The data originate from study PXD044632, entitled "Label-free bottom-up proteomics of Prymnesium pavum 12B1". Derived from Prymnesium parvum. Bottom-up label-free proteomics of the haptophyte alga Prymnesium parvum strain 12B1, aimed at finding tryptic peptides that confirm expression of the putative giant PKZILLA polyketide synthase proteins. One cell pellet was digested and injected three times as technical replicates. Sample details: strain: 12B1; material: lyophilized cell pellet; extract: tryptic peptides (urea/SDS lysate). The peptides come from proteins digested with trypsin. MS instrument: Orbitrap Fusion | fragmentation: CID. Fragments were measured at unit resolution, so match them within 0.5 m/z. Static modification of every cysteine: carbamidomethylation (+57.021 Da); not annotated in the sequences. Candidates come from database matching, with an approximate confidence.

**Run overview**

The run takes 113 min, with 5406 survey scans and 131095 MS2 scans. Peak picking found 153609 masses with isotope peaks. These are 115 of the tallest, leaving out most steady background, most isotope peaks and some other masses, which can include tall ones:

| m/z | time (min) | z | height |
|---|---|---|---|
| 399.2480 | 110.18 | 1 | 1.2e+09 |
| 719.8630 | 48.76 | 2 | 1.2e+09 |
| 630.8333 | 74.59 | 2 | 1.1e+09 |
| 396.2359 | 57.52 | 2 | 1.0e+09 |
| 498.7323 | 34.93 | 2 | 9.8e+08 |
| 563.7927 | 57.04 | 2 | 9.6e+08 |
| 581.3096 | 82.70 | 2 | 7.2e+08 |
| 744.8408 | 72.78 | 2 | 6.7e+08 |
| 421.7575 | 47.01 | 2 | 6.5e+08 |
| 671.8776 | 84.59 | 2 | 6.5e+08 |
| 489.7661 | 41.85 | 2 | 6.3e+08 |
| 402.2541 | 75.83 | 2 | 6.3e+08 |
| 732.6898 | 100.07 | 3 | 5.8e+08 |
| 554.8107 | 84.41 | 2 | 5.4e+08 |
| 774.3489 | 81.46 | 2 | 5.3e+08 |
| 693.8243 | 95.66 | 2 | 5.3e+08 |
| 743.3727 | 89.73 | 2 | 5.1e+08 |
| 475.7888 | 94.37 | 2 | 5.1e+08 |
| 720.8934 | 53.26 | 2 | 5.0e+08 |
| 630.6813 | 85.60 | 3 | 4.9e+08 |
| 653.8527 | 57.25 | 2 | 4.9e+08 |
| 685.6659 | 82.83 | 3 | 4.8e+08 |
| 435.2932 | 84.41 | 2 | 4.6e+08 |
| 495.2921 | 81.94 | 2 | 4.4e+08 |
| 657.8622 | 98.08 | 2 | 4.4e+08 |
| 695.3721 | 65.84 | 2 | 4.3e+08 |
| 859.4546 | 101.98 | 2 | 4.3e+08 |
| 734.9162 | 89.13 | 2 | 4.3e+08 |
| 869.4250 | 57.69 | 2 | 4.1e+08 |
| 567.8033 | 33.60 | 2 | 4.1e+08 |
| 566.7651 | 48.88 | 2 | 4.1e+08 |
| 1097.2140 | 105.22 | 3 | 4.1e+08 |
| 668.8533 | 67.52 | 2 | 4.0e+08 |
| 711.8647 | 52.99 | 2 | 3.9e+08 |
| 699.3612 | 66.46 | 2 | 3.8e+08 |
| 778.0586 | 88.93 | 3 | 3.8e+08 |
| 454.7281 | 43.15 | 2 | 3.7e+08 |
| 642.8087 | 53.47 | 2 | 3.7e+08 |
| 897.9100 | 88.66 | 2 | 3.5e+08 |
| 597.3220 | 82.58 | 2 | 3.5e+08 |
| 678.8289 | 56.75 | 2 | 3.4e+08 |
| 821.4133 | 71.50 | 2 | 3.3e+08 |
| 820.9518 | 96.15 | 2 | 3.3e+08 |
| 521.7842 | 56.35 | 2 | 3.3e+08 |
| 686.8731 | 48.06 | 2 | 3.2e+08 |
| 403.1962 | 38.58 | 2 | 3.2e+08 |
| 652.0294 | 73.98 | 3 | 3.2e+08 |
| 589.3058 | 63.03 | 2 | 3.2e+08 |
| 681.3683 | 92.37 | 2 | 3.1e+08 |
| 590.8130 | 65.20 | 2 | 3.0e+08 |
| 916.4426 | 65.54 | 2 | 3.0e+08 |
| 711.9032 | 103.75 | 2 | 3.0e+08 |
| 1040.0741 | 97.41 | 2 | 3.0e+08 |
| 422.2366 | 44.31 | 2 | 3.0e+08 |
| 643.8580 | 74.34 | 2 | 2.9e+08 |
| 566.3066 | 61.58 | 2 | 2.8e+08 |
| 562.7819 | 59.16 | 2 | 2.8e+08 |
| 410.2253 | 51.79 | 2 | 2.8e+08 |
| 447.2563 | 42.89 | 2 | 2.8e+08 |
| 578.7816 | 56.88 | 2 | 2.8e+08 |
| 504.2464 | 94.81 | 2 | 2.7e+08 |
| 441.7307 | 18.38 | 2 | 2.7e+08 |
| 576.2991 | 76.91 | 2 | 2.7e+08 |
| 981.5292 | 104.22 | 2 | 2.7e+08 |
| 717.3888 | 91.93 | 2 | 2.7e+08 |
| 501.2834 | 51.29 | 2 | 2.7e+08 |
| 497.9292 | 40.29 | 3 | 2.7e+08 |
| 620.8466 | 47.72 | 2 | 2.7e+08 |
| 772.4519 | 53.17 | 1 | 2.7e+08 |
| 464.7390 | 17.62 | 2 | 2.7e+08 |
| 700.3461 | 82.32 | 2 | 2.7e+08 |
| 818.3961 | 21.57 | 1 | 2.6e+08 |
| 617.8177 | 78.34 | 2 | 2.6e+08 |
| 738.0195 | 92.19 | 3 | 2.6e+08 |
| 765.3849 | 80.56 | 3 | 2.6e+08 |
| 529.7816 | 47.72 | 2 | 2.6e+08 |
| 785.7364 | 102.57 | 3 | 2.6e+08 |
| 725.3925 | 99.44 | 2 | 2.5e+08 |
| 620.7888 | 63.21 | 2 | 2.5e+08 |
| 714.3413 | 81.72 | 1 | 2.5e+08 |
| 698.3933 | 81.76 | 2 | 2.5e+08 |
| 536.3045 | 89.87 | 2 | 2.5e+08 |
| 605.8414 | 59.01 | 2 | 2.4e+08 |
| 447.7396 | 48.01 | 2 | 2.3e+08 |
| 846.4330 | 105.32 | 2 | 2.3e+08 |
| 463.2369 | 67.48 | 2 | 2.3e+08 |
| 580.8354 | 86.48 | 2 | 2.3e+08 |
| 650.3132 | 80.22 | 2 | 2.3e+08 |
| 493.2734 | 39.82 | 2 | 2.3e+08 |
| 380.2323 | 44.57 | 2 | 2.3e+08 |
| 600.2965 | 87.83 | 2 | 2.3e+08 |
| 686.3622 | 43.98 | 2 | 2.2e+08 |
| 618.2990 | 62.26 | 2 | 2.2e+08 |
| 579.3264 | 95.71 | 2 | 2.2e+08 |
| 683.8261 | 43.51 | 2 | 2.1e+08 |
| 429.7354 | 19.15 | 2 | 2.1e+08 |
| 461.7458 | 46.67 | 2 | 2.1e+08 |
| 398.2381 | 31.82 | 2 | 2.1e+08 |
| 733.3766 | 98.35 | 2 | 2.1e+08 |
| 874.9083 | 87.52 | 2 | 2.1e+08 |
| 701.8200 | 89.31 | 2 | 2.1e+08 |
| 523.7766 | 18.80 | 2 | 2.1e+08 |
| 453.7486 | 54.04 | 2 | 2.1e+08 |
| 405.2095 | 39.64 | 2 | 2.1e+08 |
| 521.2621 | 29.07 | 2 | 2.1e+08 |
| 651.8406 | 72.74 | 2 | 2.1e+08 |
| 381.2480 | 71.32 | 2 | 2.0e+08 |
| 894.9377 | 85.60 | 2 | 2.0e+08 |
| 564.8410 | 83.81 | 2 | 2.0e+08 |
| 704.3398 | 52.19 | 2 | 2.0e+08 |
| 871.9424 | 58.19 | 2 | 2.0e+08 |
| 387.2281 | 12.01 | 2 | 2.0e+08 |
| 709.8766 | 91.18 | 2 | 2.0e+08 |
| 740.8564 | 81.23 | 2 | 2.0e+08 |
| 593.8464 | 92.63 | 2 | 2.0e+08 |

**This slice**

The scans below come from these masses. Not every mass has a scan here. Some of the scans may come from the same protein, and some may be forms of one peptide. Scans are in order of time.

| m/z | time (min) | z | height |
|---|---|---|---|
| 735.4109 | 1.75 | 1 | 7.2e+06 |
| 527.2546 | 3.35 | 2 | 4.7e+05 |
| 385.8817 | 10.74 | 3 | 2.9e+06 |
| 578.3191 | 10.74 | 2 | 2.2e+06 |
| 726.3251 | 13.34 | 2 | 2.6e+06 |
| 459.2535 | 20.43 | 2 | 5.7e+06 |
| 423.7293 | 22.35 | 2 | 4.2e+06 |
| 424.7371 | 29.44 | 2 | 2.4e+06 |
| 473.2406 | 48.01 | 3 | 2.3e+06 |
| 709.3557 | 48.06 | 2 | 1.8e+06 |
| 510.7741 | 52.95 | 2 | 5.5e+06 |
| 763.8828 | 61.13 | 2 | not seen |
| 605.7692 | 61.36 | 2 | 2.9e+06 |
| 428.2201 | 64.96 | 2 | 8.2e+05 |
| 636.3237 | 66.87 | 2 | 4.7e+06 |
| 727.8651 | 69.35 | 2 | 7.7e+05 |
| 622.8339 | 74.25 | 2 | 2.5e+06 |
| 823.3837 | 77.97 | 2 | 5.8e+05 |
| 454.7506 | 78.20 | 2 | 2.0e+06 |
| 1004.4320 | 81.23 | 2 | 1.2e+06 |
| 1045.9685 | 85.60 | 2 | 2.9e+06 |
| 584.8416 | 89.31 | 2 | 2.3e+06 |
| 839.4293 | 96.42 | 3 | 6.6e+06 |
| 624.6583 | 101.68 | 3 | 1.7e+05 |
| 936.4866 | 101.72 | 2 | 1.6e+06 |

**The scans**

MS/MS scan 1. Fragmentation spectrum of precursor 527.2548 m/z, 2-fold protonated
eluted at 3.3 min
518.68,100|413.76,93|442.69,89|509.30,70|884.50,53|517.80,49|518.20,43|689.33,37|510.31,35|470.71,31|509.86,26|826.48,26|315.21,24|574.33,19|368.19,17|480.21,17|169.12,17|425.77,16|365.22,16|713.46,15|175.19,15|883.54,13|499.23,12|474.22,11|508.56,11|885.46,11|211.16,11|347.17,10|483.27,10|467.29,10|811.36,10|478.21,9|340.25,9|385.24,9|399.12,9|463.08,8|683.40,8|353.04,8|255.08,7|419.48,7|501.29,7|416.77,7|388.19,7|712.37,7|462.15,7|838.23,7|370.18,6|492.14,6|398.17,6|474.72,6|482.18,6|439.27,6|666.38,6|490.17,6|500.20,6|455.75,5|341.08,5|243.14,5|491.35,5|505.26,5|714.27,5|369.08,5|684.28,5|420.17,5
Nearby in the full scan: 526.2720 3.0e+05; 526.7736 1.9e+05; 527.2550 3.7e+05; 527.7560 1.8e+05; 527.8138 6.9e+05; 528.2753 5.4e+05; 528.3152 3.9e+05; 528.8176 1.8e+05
Peptide matches: {"INHDGEVNR": "firm, 99%"}
From: Histone-binding protein RBBP4-like N-terminal domain-containing protein (AB1Y20_018546, A0AB34JQ95)
Explained peaks: 175.19 = y1, 388.19 = y3, 574.33 = y5, 689.33 = y6, 826.48 = y7, 413.76 = y7(2+), 470.71 = y8(2+), 365.22 = b3, 480.21 = b4, 666.38 = b6, 370.18 = y3-H2O, 211.16 = b2-NH3, 347.17 = b3-H2O, 462.15 = b4-H2O, 518.68 = p-H2O(2+)

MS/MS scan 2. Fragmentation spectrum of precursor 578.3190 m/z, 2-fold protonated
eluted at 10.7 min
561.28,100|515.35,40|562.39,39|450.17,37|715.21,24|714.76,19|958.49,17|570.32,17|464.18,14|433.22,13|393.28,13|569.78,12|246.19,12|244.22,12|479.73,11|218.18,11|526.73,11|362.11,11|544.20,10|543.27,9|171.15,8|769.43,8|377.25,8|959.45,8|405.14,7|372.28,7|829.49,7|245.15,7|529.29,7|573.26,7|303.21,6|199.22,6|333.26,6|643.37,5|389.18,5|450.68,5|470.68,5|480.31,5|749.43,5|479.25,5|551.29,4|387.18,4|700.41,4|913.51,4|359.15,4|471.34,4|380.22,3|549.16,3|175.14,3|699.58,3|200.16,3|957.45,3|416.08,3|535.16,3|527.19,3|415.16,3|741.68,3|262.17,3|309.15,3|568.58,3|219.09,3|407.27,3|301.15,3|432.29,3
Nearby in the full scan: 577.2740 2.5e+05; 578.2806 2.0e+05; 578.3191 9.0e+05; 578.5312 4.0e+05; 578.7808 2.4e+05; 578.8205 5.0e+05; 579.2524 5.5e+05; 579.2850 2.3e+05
Peptide matches: {"VVEEGNGVKPK": "good, 90%"}
From: peptidylprolyl isomerase (AB1Y20_007591, A0AB34IWH7)
Explained peaks: 244.22 = y2, 372.28 = y3, 471.34 = y4, 957.45 = y9, 479.73 = y9(2+), 199.22 = b2, 171.15 = a2

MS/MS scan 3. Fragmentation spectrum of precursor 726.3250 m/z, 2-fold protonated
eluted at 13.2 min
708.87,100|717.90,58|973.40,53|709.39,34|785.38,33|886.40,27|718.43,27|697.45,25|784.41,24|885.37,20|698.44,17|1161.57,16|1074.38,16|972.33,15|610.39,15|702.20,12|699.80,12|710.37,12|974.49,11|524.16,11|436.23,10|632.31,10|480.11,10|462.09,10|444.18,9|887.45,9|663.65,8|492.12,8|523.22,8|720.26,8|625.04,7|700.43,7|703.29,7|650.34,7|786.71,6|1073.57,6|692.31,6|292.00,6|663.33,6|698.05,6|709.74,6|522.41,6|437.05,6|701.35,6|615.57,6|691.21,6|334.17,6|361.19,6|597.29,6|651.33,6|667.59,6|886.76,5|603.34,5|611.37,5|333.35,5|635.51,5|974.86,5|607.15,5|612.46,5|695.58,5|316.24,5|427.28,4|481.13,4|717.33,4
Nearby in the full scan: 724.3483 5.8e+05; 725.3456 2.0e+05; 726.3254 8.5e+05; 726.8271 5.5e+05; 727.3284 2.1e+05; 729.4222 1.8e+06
Peptide matches: {"FGSSTSTSSSSSTTK": "firm, 99%"}
From: Uncharacterized protein (AB1Y20_023395, A0AB34JDT7)
Explained peaks: 436.23 = y4, 523.22 = y5, 610.39 = y6, 697.45 = y7, 784.41 = y8, 885.37 = y9, 972.33 = y10, 1073.57 = y11, 292.00 = b3, 480.11 = b5, 361.19 = b4-H2O, 462.09 = b5-H2O, 650.34 = b7-H2O, 717.33 = p-H2O(2+), 481.13 = b5+i, 611.37 = y6+i

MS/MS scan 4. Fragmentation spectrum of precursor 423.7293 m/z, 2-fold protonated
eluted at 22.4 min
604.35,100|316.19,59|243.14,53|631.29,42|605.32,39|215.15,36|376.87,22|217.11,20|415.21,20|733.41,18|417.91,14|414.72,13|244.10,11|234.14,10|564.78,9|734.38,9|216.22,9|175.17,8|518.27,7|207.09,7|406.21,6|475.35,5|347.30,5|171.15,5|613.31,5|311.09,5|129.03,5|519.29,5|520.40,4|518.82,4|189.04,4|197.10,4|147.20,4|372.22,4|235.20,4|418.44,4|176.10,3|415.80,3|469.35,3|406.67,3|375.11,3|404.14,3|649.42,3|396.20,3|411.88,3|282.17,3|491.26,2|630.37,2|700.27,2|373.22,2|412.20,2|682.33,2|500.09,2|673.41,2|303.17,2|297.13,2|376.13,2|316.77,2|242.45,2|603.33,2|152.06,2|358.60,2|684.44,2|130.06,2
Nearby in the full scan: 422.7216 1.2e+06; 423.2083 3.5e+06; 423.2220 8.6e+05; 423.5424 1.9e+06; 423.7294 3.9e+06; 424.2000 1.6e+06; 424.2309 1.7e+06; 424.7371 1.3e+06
Peptide matches: {"LEEQLSK": "fair, 80%", "IEEAGISK": "speculative, 10%"}
The evidence is split between these peptides.
Explained peaks (best match): 147.20 = y1, 234.14 = y2, 347.30 = y3, 475.35 = y4, 604.35 = y5, 733.41 = y6, 243.14 = b2, 372.22 = b3, 613.31 = b5, 700.27 = b6, 217.11 = y2-NH3, 682.33 = b6-H2O, 215.15 = a2, 414.72 = p-H2O(2+), 605.32 = y5+i, 734.38 = y6+i

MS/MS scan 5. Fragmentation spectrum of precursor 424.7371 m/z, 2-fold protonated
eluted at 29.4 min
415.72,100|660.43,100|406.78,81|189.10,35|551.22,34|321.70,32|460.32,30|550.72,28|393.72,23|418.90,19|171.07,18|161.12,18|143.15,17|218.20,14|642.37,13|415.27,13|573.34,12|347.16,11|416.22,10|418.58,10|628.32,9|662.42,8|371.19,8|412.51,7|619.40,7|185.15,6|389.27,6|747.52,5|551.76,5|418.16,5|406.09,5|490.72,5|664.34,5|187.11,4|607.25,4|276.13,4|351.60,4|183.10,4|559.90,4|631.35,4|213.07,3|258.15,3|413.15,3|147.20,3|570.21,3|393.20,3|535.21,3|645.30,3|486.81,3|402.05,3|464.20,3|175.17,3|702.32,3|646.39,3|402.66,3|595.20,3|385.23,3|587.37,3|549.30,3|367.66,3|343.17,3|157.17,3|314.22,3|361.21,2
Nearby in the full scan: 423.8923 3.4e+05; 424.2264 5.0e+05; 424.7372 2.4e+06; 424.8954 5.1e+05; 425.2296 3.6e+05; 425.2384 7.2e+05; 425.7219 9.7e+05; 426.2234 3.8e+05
Peptide matches: {"TSSILEAK": "firm, 99%"}
From: Histone-binding protein RBBP4-like N-terminal domain-containing protein (AB1Y20_018546, A0AB34JQ95)
Explained peaks: 147.20 = y1, 218.20 = y2, 347.16 = y3, 460.32 = y4, 573.34 = y5, 660.43 = y6, 747.52 = y7, 189.10 = b2, 276.13 = b3, 389.27 = b4, 631.35 = b6, 702.32 = b7, 642.37 = y6-H2O, 171.07 = b2-H2O, 258.15 = b3-H2O, 371.19 = b4-H2O, 161.12 = a2, 361.21 = a4, 415.72 = p-H2O(2+)

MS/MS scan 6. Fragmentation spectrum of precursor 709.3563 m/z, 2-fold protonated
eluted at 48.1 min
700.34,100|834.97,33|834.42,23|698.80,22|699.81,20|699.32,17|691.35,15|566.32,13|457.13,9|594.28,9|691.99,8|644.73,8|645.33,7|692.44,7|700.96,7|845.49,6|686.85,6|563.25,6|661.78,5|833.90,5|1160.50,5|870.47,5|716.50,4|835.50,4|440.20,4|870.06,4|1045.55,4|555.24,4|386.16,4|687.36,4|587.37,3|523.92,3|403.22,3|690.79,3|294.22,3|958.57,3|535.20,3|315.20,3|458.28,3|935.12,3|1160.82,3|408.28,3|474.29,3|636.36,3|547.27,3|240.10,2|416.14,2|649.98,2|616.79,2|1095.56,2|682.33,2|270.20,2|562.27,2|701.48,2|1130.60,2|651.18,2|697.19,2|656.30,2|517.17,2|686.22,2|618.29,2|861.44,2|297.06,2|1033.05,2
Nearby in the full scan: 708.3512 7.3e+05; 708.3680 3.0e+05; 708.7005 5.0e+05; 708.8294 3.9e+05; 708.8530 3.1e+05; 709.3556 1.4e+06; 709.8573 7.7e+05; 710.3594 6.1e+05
Peptide matches: {"EKDSIEELAAGQK": "firm, 99%"}
From: Uncharacterized protein (AB1Y20_004799, A0AB34IZ53)
Explained peaks: 403.22 = y4, 474.29 = y5, 587.37 = y6, 294.22 = y6(2+), 716.50 = y7, 845.49 = y8, 958.57 = y9, 1045.55 = y10, 1160.50 = y11, 315.20 = y3-NH3, 386.16 = y4-NH3, 457.13 = y5-NH3, 699.32 = y7-NH3, 240.10 = b2-H2O, 555.24 = b5-H2O, 700.34 = p-H2O(2+), 458.28 = y5-NH3+i

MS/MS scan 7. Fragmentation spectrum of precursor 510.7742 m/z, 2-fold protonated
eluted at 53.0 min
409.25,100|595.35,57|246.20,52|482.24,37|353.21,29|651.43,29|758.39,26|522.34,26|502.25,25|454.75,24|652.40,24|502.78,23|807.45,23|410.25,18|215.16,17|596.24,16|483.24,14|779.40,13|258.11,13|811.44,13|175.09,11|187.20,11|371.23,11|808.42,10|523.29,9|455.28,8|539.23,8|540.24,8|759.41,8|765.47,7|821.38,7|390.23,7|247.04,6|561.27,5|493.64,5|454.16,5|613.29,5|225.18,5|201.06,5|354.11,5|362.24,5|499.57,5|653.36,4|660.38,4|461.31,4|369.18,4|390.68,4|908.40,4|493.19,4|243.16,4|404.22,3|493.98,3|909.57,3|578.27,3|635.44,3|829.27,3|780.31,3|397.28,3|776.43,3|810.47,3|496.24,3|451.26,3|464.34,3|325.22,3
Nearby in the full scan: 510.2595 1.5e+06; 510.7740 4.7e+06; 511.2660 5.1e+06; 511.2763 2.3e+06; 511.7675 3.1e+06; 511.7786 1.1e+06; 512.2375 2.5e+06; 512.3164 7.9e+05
Peptide matches: {"IPSALGYGSR": "firm, 98%"}
From: peptidylprolyl isomerase (AB1Y20_007591, A0AB34IWH7)
Explained peaks: 175.09 = y1, 362.24 = y7(2+), 810.47 = y8, 369.18 = b4, 482.24 = y4 or b5, 539.23 = y5 or b6

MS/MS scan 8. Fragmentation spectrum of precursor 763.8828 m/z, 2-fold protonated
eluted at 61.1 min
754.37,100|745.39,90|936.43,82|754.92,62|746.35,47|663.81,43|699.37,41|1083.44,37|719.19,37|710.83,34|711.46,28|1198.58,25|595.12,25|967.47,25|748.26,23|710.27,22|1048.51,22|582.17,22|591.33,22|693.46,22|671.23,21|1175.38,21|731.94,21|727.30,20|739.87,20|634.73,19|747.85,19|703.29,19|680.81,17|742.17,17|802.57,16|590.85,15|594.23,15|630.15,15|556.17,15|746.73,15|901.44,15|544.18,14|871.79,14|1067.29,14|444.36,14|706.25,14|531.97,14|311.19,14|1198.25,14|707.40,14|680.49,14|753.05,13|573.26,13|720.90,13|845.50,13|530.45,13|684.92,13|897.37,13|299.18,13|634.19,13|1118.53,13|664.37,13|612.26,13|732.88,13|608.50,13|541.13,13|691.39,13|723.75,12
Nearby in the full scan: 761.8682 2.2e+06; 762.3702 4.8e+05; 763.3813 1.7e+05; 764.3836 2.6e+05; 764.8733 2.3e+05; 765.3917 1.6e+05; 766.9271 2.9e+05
Peptide matches: {"SLKDFPACQAYVK": "firm, 99%"}
From: Glutathione transferase (AB1Y20_008633, A0AB34IUG0)
Explained peaks: 608.50 = y5, 936.43 = y8, 1083.44 = y9, 1198.58 = y10, 663.81 = y11(2+), 444.36 = b4, 591.33 = b5, 1118.53 = b10, 311.19 = b3-H2O, 573.26 = b5-H2O, 901.44 = b8-H2O, 754.92 = p-H2O(2+)

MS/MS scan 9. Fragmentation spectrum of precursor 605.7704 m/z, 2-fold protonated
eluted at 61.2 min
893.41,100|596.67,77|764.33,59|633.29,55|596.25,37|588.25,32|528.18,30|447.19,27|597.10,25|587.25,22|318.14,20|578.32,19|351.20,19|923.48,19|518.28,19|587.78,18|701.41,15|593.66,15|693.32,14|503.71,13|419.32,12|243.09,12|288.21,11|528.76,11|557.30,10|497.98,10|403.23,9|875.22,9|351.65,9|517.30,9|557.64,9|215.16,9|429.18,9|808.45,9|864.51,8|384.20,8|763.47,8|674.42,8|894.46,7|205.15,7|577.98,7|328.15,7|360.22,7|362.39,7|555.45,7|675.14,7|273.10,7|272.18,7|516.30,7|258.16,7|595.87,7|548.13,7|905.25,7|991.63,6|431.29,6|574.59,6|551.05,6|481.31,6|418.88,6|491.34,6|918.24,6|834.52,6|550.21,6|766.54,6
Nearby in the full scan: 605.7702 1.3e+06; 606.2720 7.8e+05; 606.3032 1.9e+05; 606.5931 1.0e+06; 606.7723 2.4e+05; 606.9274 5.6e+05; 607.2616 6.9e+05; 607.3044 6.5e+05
Peptide matches: {"FGIEMDDQQK": "firm, 99%"}
From: Glutathione transferase (AB1Y20_008633, A0AB34IUG0)
Explained peaks: 403.23 = y3, 518.28 = y4, 633.29 = y5, 764.33 = y6, 893.41 = y7, 503.71 = y8(2+), 205.15 = b2, 318.14 = b3, 447.19 = b4, 578.32 = b5, 693.32 = b6, 808.45 = b7, 258.16 = y2-NH3, 429.18 = b4-H2O, 419.32 = a4, 596.67 = p-H2O(2+), 894.46 = y7+i

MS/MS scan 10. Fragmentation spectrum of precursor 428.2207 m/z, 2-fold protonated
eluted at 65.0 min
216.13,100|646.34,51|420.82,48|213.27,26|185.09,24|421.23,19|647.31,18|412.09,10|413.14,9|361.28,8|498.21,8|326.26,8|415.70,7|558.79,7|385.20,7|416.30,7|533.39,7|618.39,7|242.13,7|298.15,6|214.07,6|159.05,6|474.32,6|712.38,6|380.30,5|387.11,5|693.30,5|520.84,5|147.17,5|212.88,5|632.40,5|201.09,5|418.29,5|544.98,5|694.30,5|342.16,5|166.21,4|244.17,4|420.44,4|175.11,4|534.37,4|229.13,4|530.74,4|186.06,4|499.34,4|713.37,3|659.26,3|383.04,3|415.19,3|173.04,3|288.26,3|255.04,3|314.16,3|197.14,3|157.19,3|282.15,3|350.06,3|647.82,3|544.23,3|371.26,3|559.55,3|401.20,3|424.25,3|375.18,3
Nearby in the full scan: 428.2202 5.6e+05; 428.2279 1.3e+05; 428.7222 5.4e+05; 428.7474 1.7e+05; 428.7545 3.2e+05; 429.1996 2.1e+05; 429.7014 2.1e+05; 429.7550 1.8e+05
Peptide matches: unknown

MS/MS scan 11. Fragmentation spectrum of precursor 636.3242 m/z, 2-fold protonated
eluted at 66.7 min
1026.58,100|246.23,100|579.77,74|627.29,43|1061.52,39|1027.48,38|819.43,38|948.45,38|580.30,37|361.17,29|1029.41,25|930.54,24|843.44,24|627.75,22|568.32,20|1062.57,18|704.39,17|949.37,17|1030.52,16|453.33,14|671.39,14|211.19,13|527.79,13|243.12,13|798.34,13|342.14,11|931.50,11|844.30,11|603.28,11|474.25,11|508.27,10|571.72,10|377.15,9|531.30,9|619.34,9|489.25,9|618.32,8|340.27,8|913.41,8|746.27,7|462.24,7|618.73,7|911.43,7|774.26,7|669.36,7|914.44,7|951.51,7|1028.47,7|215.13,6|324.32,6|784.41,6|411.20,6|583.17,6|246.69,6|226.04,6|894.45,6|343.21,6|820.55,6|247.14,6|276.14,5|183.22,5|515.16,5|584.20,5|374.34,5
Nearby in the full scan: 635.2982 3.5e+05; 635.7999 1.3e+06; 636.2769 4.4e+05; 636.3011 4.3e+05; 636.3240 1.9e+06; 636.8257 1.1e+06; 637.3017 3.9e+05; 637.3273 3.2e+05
Peptide matches: {"LPLEDTEIDAR": "firm, 99%"}
From: Histone-binding protein RBBP4-like N-terminal domain-containing protein (AB1Y20_018546, A0AB34JQ95)
Explained peaks: 246.23 = y2, 361.17 = y3, 474.25 = y4, 603.28 = y5, 704.39 = y6, 819.43 = y7, 948.45 = y8, 1061.52 = y9, 531.30 = y9(2+), 579.77 = y10(2+), 211.19 = b2, 324.32 = b3, 453.33 = b4, 568.32 = b5, 669.36 = b6, 798.34 = b7, 911.43 = b8, 1026.58 = b9, 930.54 = y8-H2O, 894.45 = b8-NH3, 183.22 = a2, 627.29 = p-H2O(2+), 820.55 = y7+i, 931.50 = y8-H2O+i, 949.37 = y8+i, 1027.48 = b9+i, 1062.57 = y9+i

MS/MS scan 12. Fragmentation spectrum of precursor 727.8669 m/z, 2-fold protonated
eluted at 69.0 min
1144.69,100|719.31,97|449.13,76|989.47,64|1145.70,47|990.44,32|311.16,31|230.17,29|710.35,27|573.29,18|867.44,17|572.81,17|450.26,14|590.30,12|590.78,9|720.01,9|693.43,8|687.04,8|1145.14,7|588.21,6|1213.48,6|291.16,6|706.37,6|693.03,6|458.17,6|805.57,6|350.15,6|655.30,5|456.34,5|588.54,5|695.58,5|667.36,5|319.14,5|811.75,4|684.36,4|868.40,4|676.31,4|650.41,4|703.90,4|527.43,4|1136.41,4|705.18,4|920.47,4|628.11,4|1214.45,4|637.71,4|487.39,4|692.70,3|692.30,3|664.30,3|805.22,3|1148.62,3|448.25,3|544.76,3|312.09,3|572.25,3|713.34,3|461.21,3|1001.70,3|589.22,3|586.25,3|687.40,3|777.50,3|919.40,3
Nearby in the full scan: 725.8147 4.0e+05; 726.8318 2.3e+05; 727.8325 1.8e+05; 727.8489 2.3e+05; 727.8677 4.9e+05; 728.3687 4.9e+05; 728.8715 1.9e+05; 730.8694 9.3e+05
Peptide matches: {"YM(ox)PQNPYLIATK": "good, 90%"}
From: Histone-binding protein RBBP4-like N-terminal domain-containing protein (AB1Y20_018546, A0AB34JQ95)
Explained peaks: 319.14 = y3, 805.57 = y7, 919.40 = y8, 1144.69 = y10, 573.29 = y10(2+), 311.16 = b2, 650.41 = b5, 1136.41 = b9, 230.17 = y2-H2O, 527.43 = y5-H2O

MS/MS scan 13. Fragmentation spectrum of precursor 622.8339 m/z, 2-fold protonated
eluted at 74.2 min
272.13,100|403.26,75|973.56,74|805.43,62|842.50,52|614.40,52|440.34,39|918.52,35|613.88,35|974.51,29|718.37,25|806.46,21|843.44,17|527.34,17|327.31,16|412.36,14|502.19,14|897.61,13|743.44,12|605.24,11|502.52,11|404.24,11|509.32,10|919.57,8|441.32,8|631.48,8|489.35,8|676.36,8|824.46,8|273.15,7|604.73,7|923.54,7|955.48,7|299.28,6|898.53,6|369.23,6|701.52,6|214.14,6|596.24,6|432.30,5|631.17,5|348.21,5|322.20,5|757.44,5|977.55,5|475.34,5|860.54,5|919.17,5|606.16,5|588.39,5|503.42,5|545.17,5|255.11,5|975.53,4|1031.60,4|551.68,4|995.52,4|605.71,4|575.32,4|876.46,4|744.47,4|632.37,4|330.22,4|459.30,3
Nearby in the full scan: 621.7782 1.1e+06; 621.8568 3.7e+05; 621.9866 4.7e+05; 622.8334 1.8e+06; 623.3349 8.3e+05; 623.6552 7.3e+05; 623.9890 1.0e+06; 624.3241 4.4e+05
Peptide matches: {"AAALLSSEVMPR": "firm, 99%"}
From: Glutathione transferase (AB1Y20_008633, A0AB34IUG0)
Explained peaks: 272.13 = y2, 403.26 = y3, 502.19 = y4, 631.48 = y5, 718.37 = y6, 805.43 = y7, 918.52 = y8, 1031.60 = y9, 214.14 = b3, 327.31 = b4, 440.34 = b5, 527.34 = b6, 743.44 = b8, 842.50 = b9, 973.56 = b10, 255.11 = y2-NH3, 509.32 = b6-H2O, 824.46 = b9-H2O, 955.48 = b10-H2O, 299.28 = a4, 412.36 = a5, 613.88 = p-H2O(2+), 404.24 = y3+i, 441.32 = b5+i, 632.37 = y5+i, 744.47 = b8+i, 806.46 = y7+i, 843.44 = b9+i, 974.51 = b10+i

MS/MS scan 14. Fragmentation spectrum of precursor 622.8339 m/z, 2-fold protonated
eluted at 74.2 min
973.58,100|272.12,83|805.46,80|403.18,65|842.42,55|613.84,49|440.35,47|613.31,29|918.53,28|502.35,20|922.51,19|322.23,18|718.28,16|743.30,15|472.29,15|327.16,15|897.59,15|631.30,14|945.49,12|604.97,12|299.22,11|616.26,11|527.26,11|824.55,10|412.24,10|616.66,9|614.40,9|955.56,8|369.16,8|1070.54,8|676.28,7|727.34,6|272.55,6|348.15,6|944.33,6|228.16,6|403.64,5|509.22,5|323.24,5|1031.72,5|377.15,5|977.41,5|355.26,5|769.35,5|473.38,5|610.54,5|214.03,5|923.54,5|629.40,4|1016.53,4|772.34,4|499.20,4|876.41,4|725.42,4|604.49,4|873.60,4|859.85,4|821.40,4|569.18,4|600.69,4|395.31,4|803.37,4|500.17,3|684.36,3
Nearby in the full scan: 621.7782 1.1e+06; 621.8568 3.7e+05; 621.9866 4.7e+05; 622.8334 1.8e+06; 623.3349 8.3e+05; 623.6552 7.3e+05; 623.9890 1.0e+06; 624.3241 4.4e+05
Same precursor as scan 13 and at about the same time. The peaks in common include that scan's y2, y3, y4, y5, y6, y7, y8 and y9.
Peptide matches: {"AAALLSSEVMPR": "firm, 99%"}
From: Glutathione transferase (AB1Y20_008633, A0AB34IUG0)
Explained peaks: 272.12 = y2, 403.18 = y3, 502.35 = y4, 631.30 = y5, 718.28 = y6, 805.46 = y7, 918.53 = y8, 1031.72 = y9, 214.03 = b3, 327.16 = b4, 440.35 = b5, 527.26 = b6, 743.30 = b8, 842.42 = b9, 973.58 = b10, 1070.54 = b11, 613.31 = y5-H2O, 509.22 = b6-H2O, 725.42 = b8-H2O, 824.55 = b9-H2O, 955.56 = b10-H2O, 299.22 = a4, 412.24 = a5, 945.49 = a10, 613.84 = p-H2O(2+)

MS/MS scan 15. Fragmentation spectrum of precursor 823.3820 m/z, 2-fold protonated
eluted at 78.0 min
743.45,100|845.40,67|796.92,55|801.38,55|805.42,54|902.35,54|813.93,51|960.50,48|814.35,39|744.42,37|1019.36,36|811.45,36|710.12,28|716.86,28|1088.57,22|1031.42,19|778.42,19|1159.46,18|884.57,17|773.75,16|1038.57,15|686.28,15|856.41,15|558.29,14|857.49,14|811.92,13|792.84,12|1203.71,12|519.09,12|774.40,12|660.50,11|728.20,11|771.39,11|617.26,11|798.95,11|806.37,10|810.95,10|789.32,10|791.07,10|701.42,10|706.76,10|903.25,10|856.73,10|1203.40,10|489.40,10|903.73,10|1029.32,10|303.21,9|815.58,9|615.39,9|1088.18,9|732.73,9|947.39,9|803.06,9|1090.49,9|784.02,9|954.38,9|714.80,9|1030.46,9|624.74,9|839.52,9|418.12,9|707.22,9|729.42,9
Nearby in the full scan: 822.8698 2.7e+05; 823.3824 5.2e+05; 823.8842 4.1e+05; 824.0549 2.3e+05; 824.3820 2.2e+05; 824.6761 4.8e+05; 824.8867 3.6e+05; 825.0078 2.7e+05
Peptide matches: {"MLLEAGADPMQADQR": "firm, 99%"}
From: Uncharacterized protein (AB1Y20_015627, A0AB34K210)
Explained peaks: 303.21 = y2, 418.12 = y3, 617.26 = y5, 845.40 = y7, 960.50 = y8, 1031.42 = y9, 1088.57 = y10, 1159.46 = y11, 701.42 = y13(2+), 558.29 = b5, 615.39 = b6, 686.28 = b7, 801.38 = b8, 813.93 = p-H2O(2+)

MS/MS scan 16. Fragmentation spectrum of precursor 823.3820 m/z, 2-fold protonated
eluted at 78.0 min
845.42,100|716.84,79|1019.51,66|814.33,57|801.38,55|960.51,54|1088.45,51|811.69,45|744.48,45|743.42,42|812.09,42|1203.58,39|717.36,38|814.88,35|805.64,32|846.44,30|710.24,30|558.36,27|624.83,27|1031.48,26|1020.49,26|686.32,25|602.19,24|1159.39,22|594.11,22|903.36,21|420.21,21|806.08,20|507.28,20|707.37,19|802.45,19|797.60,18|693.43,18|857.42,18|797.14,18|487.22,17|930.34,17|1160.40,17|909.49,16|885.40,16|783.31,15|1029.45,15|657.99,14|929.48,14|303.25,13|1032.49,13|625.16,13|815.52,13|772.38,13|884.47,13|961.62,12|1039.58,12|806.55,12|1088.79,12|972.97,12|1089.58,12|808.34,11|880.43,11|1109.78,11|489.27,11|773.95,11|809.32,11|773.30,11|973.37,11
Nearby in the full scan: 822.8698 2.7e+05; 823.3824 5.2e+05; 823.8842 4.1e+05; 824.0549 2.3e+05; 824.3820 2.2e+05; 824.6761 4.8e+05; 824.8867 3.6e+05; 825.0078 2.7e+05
The same precursor as scan 15 and at about the same time. Shared peaks include scan 15's b7, b8, y2, y7, y8, y9, y10 and y11.
Peptide matches: {"MLLEAGADPMQADQR": "firm, 99%"}
From: Uncharacterized protein (AB1Y20_015627, A0AB34K210)
Explained peaks: 303.25 = y2, 489.27 = y4, 845.42 = y7, 960.51 = y8, 1031.48 = y9, 1088.45 = y10, 1159.39 = y11, 487.22 = b4, 558.36 = b5, 686.32 = b7, 801.38 = b8, 1029.45 = b10, 783.31 = b8-H2O, 880.43 = b9-H2O, 814.33 = p-H2O(2+), 802.45 = b8+i, 846.44 = y7+i, 961.62 = y8+i, 1032.49 = y9+i, 1160.40 = y11+i

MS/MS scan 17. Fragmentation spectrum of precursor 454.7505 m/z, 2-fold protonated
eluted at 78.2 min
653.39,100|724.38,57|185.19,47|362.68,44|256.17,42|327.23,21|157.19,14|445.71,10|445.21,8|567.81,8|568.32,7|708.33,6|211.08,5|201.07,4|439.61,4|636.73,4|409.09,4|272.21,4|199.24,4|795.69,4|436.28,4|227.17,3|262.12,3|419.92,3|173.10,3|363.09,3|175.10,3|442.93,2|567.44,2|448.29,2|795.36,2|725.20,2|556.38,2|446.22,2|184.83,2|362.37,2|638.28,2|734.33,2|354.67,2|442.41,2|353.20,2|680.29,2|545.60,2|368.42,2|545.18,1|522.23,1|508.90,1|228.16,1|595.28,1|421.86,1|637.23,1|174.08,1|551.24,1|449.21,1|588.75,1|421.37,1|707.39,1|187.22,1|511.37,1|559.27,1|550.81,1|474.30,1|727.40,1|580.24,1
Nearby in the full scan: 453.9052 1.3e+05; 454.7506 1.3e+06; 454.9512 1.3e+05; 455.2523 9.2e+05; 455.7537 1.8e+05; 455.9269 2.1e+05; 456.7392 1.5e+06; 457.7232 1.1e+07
Peptide matches: {"LAAPFFSR": "firm, 99%"}
From: Xaa-Pro dipeptidase (AB1Y20_016359, A0AB34IFR1)
Explained peaks: 175.10 = y1, 262.12 = y2, 409.09 = y3, 556.38 = y4, 653.39 = y5, 327.23 = y5(2+), 724.38 = y6, 362.68 = y6(2+), 795.36 = y7, 185.19 = b2, 256.17 = b3, 157.19 = a2, 445.71 = p-H2O(2+), 725.20 = y6+i

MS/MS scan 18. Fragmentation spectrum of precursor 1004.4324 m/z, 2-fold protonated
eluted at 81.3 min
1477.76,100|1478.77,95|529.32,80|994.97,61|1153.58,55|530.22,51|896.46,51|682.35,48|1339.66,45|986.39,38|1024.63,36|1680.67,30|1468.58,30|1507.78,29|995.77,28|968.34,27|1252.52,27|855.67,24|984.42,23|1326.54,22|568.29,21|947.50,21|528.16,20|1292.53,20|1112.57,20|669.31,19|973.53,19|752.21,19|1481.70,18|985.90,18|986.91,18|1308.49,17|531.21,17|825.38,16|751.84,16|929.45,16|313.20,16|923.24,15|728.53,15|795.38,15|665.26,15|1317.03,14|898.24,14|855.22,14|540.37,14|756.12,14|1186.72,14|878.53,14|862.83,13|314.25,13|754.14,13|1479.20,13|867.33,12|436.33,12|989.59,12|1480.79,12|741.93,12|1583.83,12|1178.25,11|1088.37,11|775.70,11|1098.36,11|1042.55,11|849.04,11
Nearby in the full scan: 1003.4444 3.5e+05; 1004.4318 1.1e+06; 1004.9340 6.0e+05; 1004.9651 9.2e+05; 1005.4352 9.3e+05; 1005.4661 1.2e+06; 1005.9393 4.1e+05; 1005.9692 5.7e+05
Peptide matches: {"PDDPDESVEQTINEEYK": "firm, 99%"}
From: Histone-binding protein RBBP4-like N-terminal domain-containing protein (AB1Y20_018546, A0AB34JQ95)
Explained peaks: 568.29 = y4, 682.35 = y5, 795.38 = y6, 896.46 = y7, 1024.63 = y8, 1153.58 = y9, 1252.52 = y10, 1339.66 = y11, 1468.58 = y12, 1583.83 = y13, 1680.67 = y14, 540.37 = b5, 669.31 = b6, 756.12 = b7, 855.22 = b8, 984.42 = b9, 1112.57 = b10, 1326.54 = b12, 665.26 = y5-NH3, 878.53 = y7-H2O, 1308.49 = b12-H2O, 994.97 = p-H2O(2+)

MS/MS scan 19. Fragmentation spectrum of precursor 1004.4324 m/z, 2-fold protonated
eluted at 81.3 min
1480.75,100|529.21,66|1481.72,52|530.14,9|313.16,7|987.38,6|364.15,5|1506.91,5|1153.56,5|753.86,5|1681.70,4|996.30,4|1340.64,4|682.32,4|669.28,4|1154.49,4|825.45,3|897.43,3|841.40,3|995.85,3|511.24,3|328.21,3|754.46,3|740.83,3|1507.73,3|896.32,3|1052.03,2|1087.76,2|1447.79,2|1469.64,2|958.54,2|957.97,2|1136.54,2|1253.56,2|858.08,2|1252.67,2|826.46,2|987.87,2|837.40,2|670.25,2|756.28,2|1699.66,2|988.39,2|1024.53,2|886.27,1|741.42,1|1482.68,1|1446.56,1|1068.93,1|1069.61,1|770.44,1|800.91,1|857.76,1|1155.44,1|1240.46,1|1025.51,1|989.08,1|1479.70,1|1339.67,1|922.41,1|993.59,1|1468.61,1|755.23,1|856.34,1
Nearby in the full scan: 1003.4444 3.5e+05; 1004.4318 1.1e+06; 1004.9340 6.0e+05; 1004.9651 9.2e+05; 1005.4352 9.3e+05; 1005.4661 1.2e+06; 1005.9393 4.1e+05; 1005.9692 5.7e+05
The same precursor as scan 18 and at about the same time. The peaks in common include scan 18's b6, y5, y7 and y9.
Peptide matches: {"PDDPDESVEQTINEEYK": "good, 90%"}
From: Histone-binding protein RBBP4-like N-terminal domain-containing protein (AB1Y20_018546, A0AB34JQ95)
Explained peaks: 682.32 = y5, 896.32 = y7, 1153.56 = y9, 328.21 = b3, 669.28 = b6, 1681.70 = b15-NH3, 670.25 = b6+i, 1154.49 = y9+i

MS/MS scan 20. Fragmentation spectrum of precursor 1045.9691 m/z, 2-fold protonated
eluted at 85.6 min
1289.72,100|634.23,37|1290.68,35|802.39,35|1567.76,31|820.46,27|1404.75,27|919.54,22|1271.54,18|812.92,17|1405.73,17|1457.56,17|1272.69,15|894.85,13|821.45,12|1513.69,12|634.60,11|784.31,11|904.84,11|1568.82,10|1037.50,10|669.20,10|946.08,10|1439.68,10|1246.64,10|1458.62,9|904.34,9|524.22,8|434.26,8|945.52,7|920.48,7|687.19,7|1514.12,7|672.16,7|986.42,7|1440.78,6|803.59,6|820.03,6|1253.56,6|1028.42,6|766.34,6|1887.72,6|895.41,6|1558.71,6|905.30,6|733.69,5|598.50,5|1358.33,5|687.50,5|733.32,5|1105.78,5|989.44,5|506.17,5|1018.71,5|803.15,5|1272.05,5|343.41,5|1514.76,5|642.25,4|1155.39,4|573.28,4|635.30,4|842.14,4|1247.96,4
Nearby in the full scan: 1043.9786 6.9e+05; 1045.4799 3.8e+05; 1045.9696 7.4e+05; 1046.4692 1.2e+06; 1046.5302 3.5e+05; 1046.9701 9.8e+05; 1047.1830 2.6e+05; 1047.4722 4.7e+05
Peptide matches: {"YDSSAYDPSSVVSVTVDDGK": "firm, 99%"}
From: Uncharacterized protein (AB1Y20_023395, A0AB34JDT7)
Explained peaks: 434.26 = y4, 634.23 = y6, 733.32 = y7, 820.46 = y8, 919.54 = y9, 1018.71 = y10, 1289.72 = y13, 1404.75 = y14, 1567.76 = y15, 820.03 = y16(2+), 524.22 = b5, 687.19 = b6, 802.39 = b7, 986.42 = b9, 1271.54 = b12, 1457.56 = b14, 1558.71 = b15, 1887.72 = b18, 506.17 = b5-H2O, 669.20 = b6-H2O, 784.31 = b7-H2O, 1253.56 = b12-H2O, 1439.68 = b14-H2O, 821.45 = y8+i, 920.48 = y9+i, 1290.68 = y13+i, 1405.73 = y14+i, 1440.78 = b14-H2O+i, 1458.62 = b14+i, 1568.82 = y15+i

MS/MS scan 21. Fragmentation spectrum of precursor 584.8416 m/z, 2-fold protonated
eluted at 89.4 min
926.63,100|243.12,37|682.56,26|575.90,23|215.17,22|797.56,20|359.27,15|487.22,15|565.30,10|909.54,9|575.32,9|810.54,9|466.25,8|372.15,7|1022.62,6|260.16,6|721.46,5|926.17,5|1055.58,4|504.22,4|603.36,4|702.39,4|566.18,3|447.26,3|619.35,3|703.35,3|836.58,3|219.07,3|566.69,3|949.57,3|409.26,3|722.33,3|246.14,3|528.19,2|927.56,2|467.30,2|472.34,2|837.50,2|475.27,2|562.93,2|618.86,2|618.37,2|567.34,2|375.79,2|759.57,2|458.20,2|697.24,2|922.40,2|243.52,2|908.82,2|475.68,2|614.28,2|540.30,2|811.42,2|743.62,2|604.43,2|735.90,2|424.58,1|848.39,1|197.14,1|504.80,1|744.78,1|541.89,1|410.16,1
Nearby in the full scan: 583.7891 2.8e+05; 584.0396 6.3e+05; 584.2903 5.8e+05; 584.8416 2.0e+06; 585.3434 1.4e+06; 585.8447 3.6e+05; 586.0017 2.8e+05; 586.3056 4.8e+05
Peptide matches: {"LEEDPLIVLK": "firm, 99%"}
From: Uncharacterized protein (AB1Y20_004799, A0AB34IZ53)
Explained peaks: 260.16 = y2, 359.27 = y3, 472.34 = y4, 682.56 = y6, 797.56 = y7, 926.63 = y8, 1055.58 = y9, 243.12 = b2, 372.15 = b3, 487.22 = b4, 810.54 = b7, 909.54 = b8, 1022.62 = b9, 215.17 = a2, 575.90 = p-H2O(2+), 811.42 = b7+i, 927.56 = y8+i

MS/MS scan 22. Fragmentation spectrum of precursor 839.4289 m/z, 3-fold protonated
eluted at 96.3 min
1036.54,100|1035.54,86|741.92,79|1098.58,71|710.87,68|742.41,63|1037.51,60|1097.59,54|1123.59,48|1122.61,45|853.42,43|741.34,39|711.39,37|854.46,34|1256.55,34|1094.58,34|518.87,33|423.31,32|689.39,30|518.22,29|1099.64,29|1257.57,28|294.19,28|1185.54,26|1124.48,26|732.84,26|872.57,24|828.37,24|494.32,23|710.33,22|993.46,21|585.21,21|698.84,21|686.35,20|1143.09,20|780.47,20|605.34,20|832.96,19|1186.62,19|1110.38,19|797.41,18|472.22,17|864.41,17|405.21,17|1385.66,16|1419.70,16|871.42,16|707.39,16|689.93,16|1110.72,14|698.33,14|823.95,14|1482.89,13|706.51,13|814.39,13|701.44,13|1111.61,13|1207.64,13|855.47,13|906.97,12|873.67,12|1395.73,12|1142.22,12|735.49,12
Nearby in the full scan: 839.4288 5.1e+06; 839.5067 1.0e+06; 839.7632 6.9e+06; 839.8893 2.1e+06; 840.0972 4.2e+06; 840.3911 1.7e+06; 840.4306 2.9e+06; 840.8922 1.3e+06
Peptide matches: none found

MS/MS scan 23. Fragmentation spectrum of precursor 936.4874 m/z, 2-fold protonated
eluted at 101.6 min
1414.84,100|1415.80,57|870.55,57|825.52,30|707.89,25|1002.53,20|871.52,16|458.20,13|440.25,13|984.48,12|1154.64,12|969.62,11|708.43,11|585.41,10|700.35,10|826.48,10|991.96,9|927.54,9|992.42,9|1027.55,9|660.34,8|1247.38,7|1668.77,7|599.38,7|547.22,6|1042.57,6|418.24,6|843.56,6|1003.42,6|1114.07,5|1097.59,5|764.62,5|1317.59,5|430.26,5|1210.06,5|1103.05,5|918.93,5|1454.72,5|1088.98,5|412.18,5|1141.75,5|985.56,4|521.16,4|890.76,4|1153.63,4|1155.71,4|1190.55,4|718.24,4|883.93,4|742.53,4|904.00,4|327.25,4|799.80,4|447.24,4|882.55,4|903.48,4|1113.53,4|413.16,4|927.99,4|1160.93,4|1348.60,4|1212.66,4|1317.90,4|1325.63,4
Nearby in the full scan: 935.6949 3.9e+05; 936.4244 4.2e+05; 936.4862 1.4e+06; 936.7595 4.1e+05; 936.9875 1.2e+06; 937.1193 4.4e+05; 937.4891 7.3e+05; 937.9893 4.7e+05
Peptide matches: {"ADGTLPYGQVPLLEVDGK": "firm, 99%"}
From: Glutathione transferase (AB1Y20_008633, A0AB34IUG0)
Explained peaks: 418.24 = y4, 547.22 = y5, 660.34 = y6, 870.55 = y8, 969.62 = y9, 1097.59 = y10, 1154.64 = y11, 1317.59 = y12, 1414.84 = y13, 707.89 = y13(2+), 764.62 = y14(2+), 843.56 = y16(2+), 458.20 = b5, 718.24 = b7, 903.48 = b9, 1002.53 = b10, 1212.66 = b12, 1325.63 = b13, 1454.72 = b14, 1668.77 = b16, 327.25 = b4-H2O, 440.25 = b5-H2O, 700.35 = b7-H2O, 984.48 = b10-H2O, 430.26 = a5, 927.54 = p-H2O(2+), 871.52 = y8+i, 1003.42 = b10+i, 1155.71 = y11+i, 1415.80 = y13+i

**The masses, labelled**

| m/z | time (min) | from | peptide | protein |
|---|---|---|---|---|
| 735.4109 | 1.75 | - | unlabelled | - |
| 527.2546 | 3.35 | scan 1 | INHDGEVNR | Histone-binding protein RBBP4-like N-terminal domain-containing protein (A0AB34JQ95) |
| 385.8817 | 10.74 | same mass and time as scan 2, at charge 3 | VVEEGNGVKPK | peptidylprolyl isomerase (A0AB34IWH7) |
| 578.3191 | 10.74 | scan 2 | VVEEGNGVKPK | peptidylprolyl isomerase (A0AB34IWH7) |
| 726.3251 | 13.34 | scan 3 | FGSSTSTSSSSSTTK | Uncharacterized protein (A0AB34JDT7) |
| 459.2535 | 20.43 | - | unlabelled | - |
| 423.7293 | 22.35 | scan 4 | LEEQLSK (uncertain) | - |
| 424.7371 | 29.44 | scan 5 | TSSILEAK | Histone-binding protein RBBP4-like N-terminal domain-containing protein (A0AB34JQ95) |
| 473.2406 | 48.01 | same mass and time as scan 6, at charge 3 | EKDSIEELAAGQK | Uncharacterized protein (A0AB34IZ53) |
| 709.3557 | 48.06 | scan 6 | EKDSIEELAAGQK | Uncharacterized protein (A0AB34IZ53) |
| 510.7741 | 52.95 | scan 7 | IPSALGYGSR | peptidylprolyl isomerase (A0AB34IWH7) |
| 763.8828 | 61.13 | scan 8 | SLKDFPACQAYVK | Glutathione transferase (A0AB34IUG0) |
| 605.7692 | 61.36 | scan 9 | FGIEMDDQQK | Glutathione transferase (A0AB34IUG0) |
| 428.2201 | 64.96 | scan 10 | unlabelled | - |
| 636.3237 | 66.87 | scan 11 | LPLEDTEIDAR | Histone-binding protein RBBP4-like N-terminal domain-containing protein (A0AB34JQ95) |
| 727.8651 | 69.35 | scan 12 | YM(ox)PQNPYLIATK | Histone-binding protein RBBP4-like N-terminal domain-containing protein (A0AB34JQ95) |
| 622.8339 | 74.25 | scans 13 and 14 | AAALLSSEVMPR | Glutathione transferase (A0AB34IUG0) |
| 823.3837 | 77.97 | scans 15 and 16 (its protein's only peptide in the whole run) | MLLEAGADPMQADQR | Uncharacterized protein (A0AB34K210) (rests on one peptide) |
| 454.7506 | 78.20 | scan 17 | LAAPFFSR | Xaa-Pro dipeptidase (A0AB34IFR1) |
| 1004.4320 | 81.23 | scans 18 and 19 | PDDPDESVEQTINEEYK | Histone-binding protein RBBP4-like N-terminal domain-containing protein (A0AB34JQ95) |
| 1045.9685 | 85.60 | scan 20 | YDSSAYDPSSVVSVTVDDGK | Uncharacterized protein (A0AB34JDT7) |
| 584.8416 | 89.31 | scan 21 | LEEDPLIVLK | Uncharacterized protein (A0AB34IZ53) |
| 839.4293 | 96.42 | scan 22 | unlabelled | - |
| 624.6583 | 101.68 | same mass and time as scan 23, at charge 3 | ADGTLPYGQVPLLEVDGK | Glutathione transferase (A0AB34IUG0) |
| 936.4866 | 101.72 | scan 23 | ADGTLPYGQVPLLEVDGK | Glutathione transferase (A0AB34IUG0) |

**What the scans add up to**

- Scans 1, 5, 11, 12, 18 and 19: 5 peptides of Histone-binding protein RBBP4-like N-terminal domain-containing protein (AB1Y20_018546, A0AB34JQ95). These scans cover residues 2-18, 83-93, 118-126, 129-140 and 210-217 of its 424 residues.
- Scans 2 and 7: 2 peptides of peptidylprolyl isomerase (AB1Y20_007591, A0AB34IWH7). These scans cover residues 94-104 and 163-172 of its 195 residues.
- Scans 3 and 20: 2 peptides of Uncharacterized protein (AB1Y20_023395, A0AB34JDT7). These scans cover residues 134-168 of its 305 residues.
- Scans 6 and 21: 2 peptides of Uncharacterized protein (AB1Y20_004799, A0AB34IZ53). These scans cover residues 66-78 and 354-363 of its 550 residues.
- Scans 8, 9, 13, 14 and 23: 4 peptides of Glutathione transferase (AB1Y20_008633, A0AB34IUG0). These scans cover residues 57-74, 129-138, 141-152 and 203-215 of its 233 residues.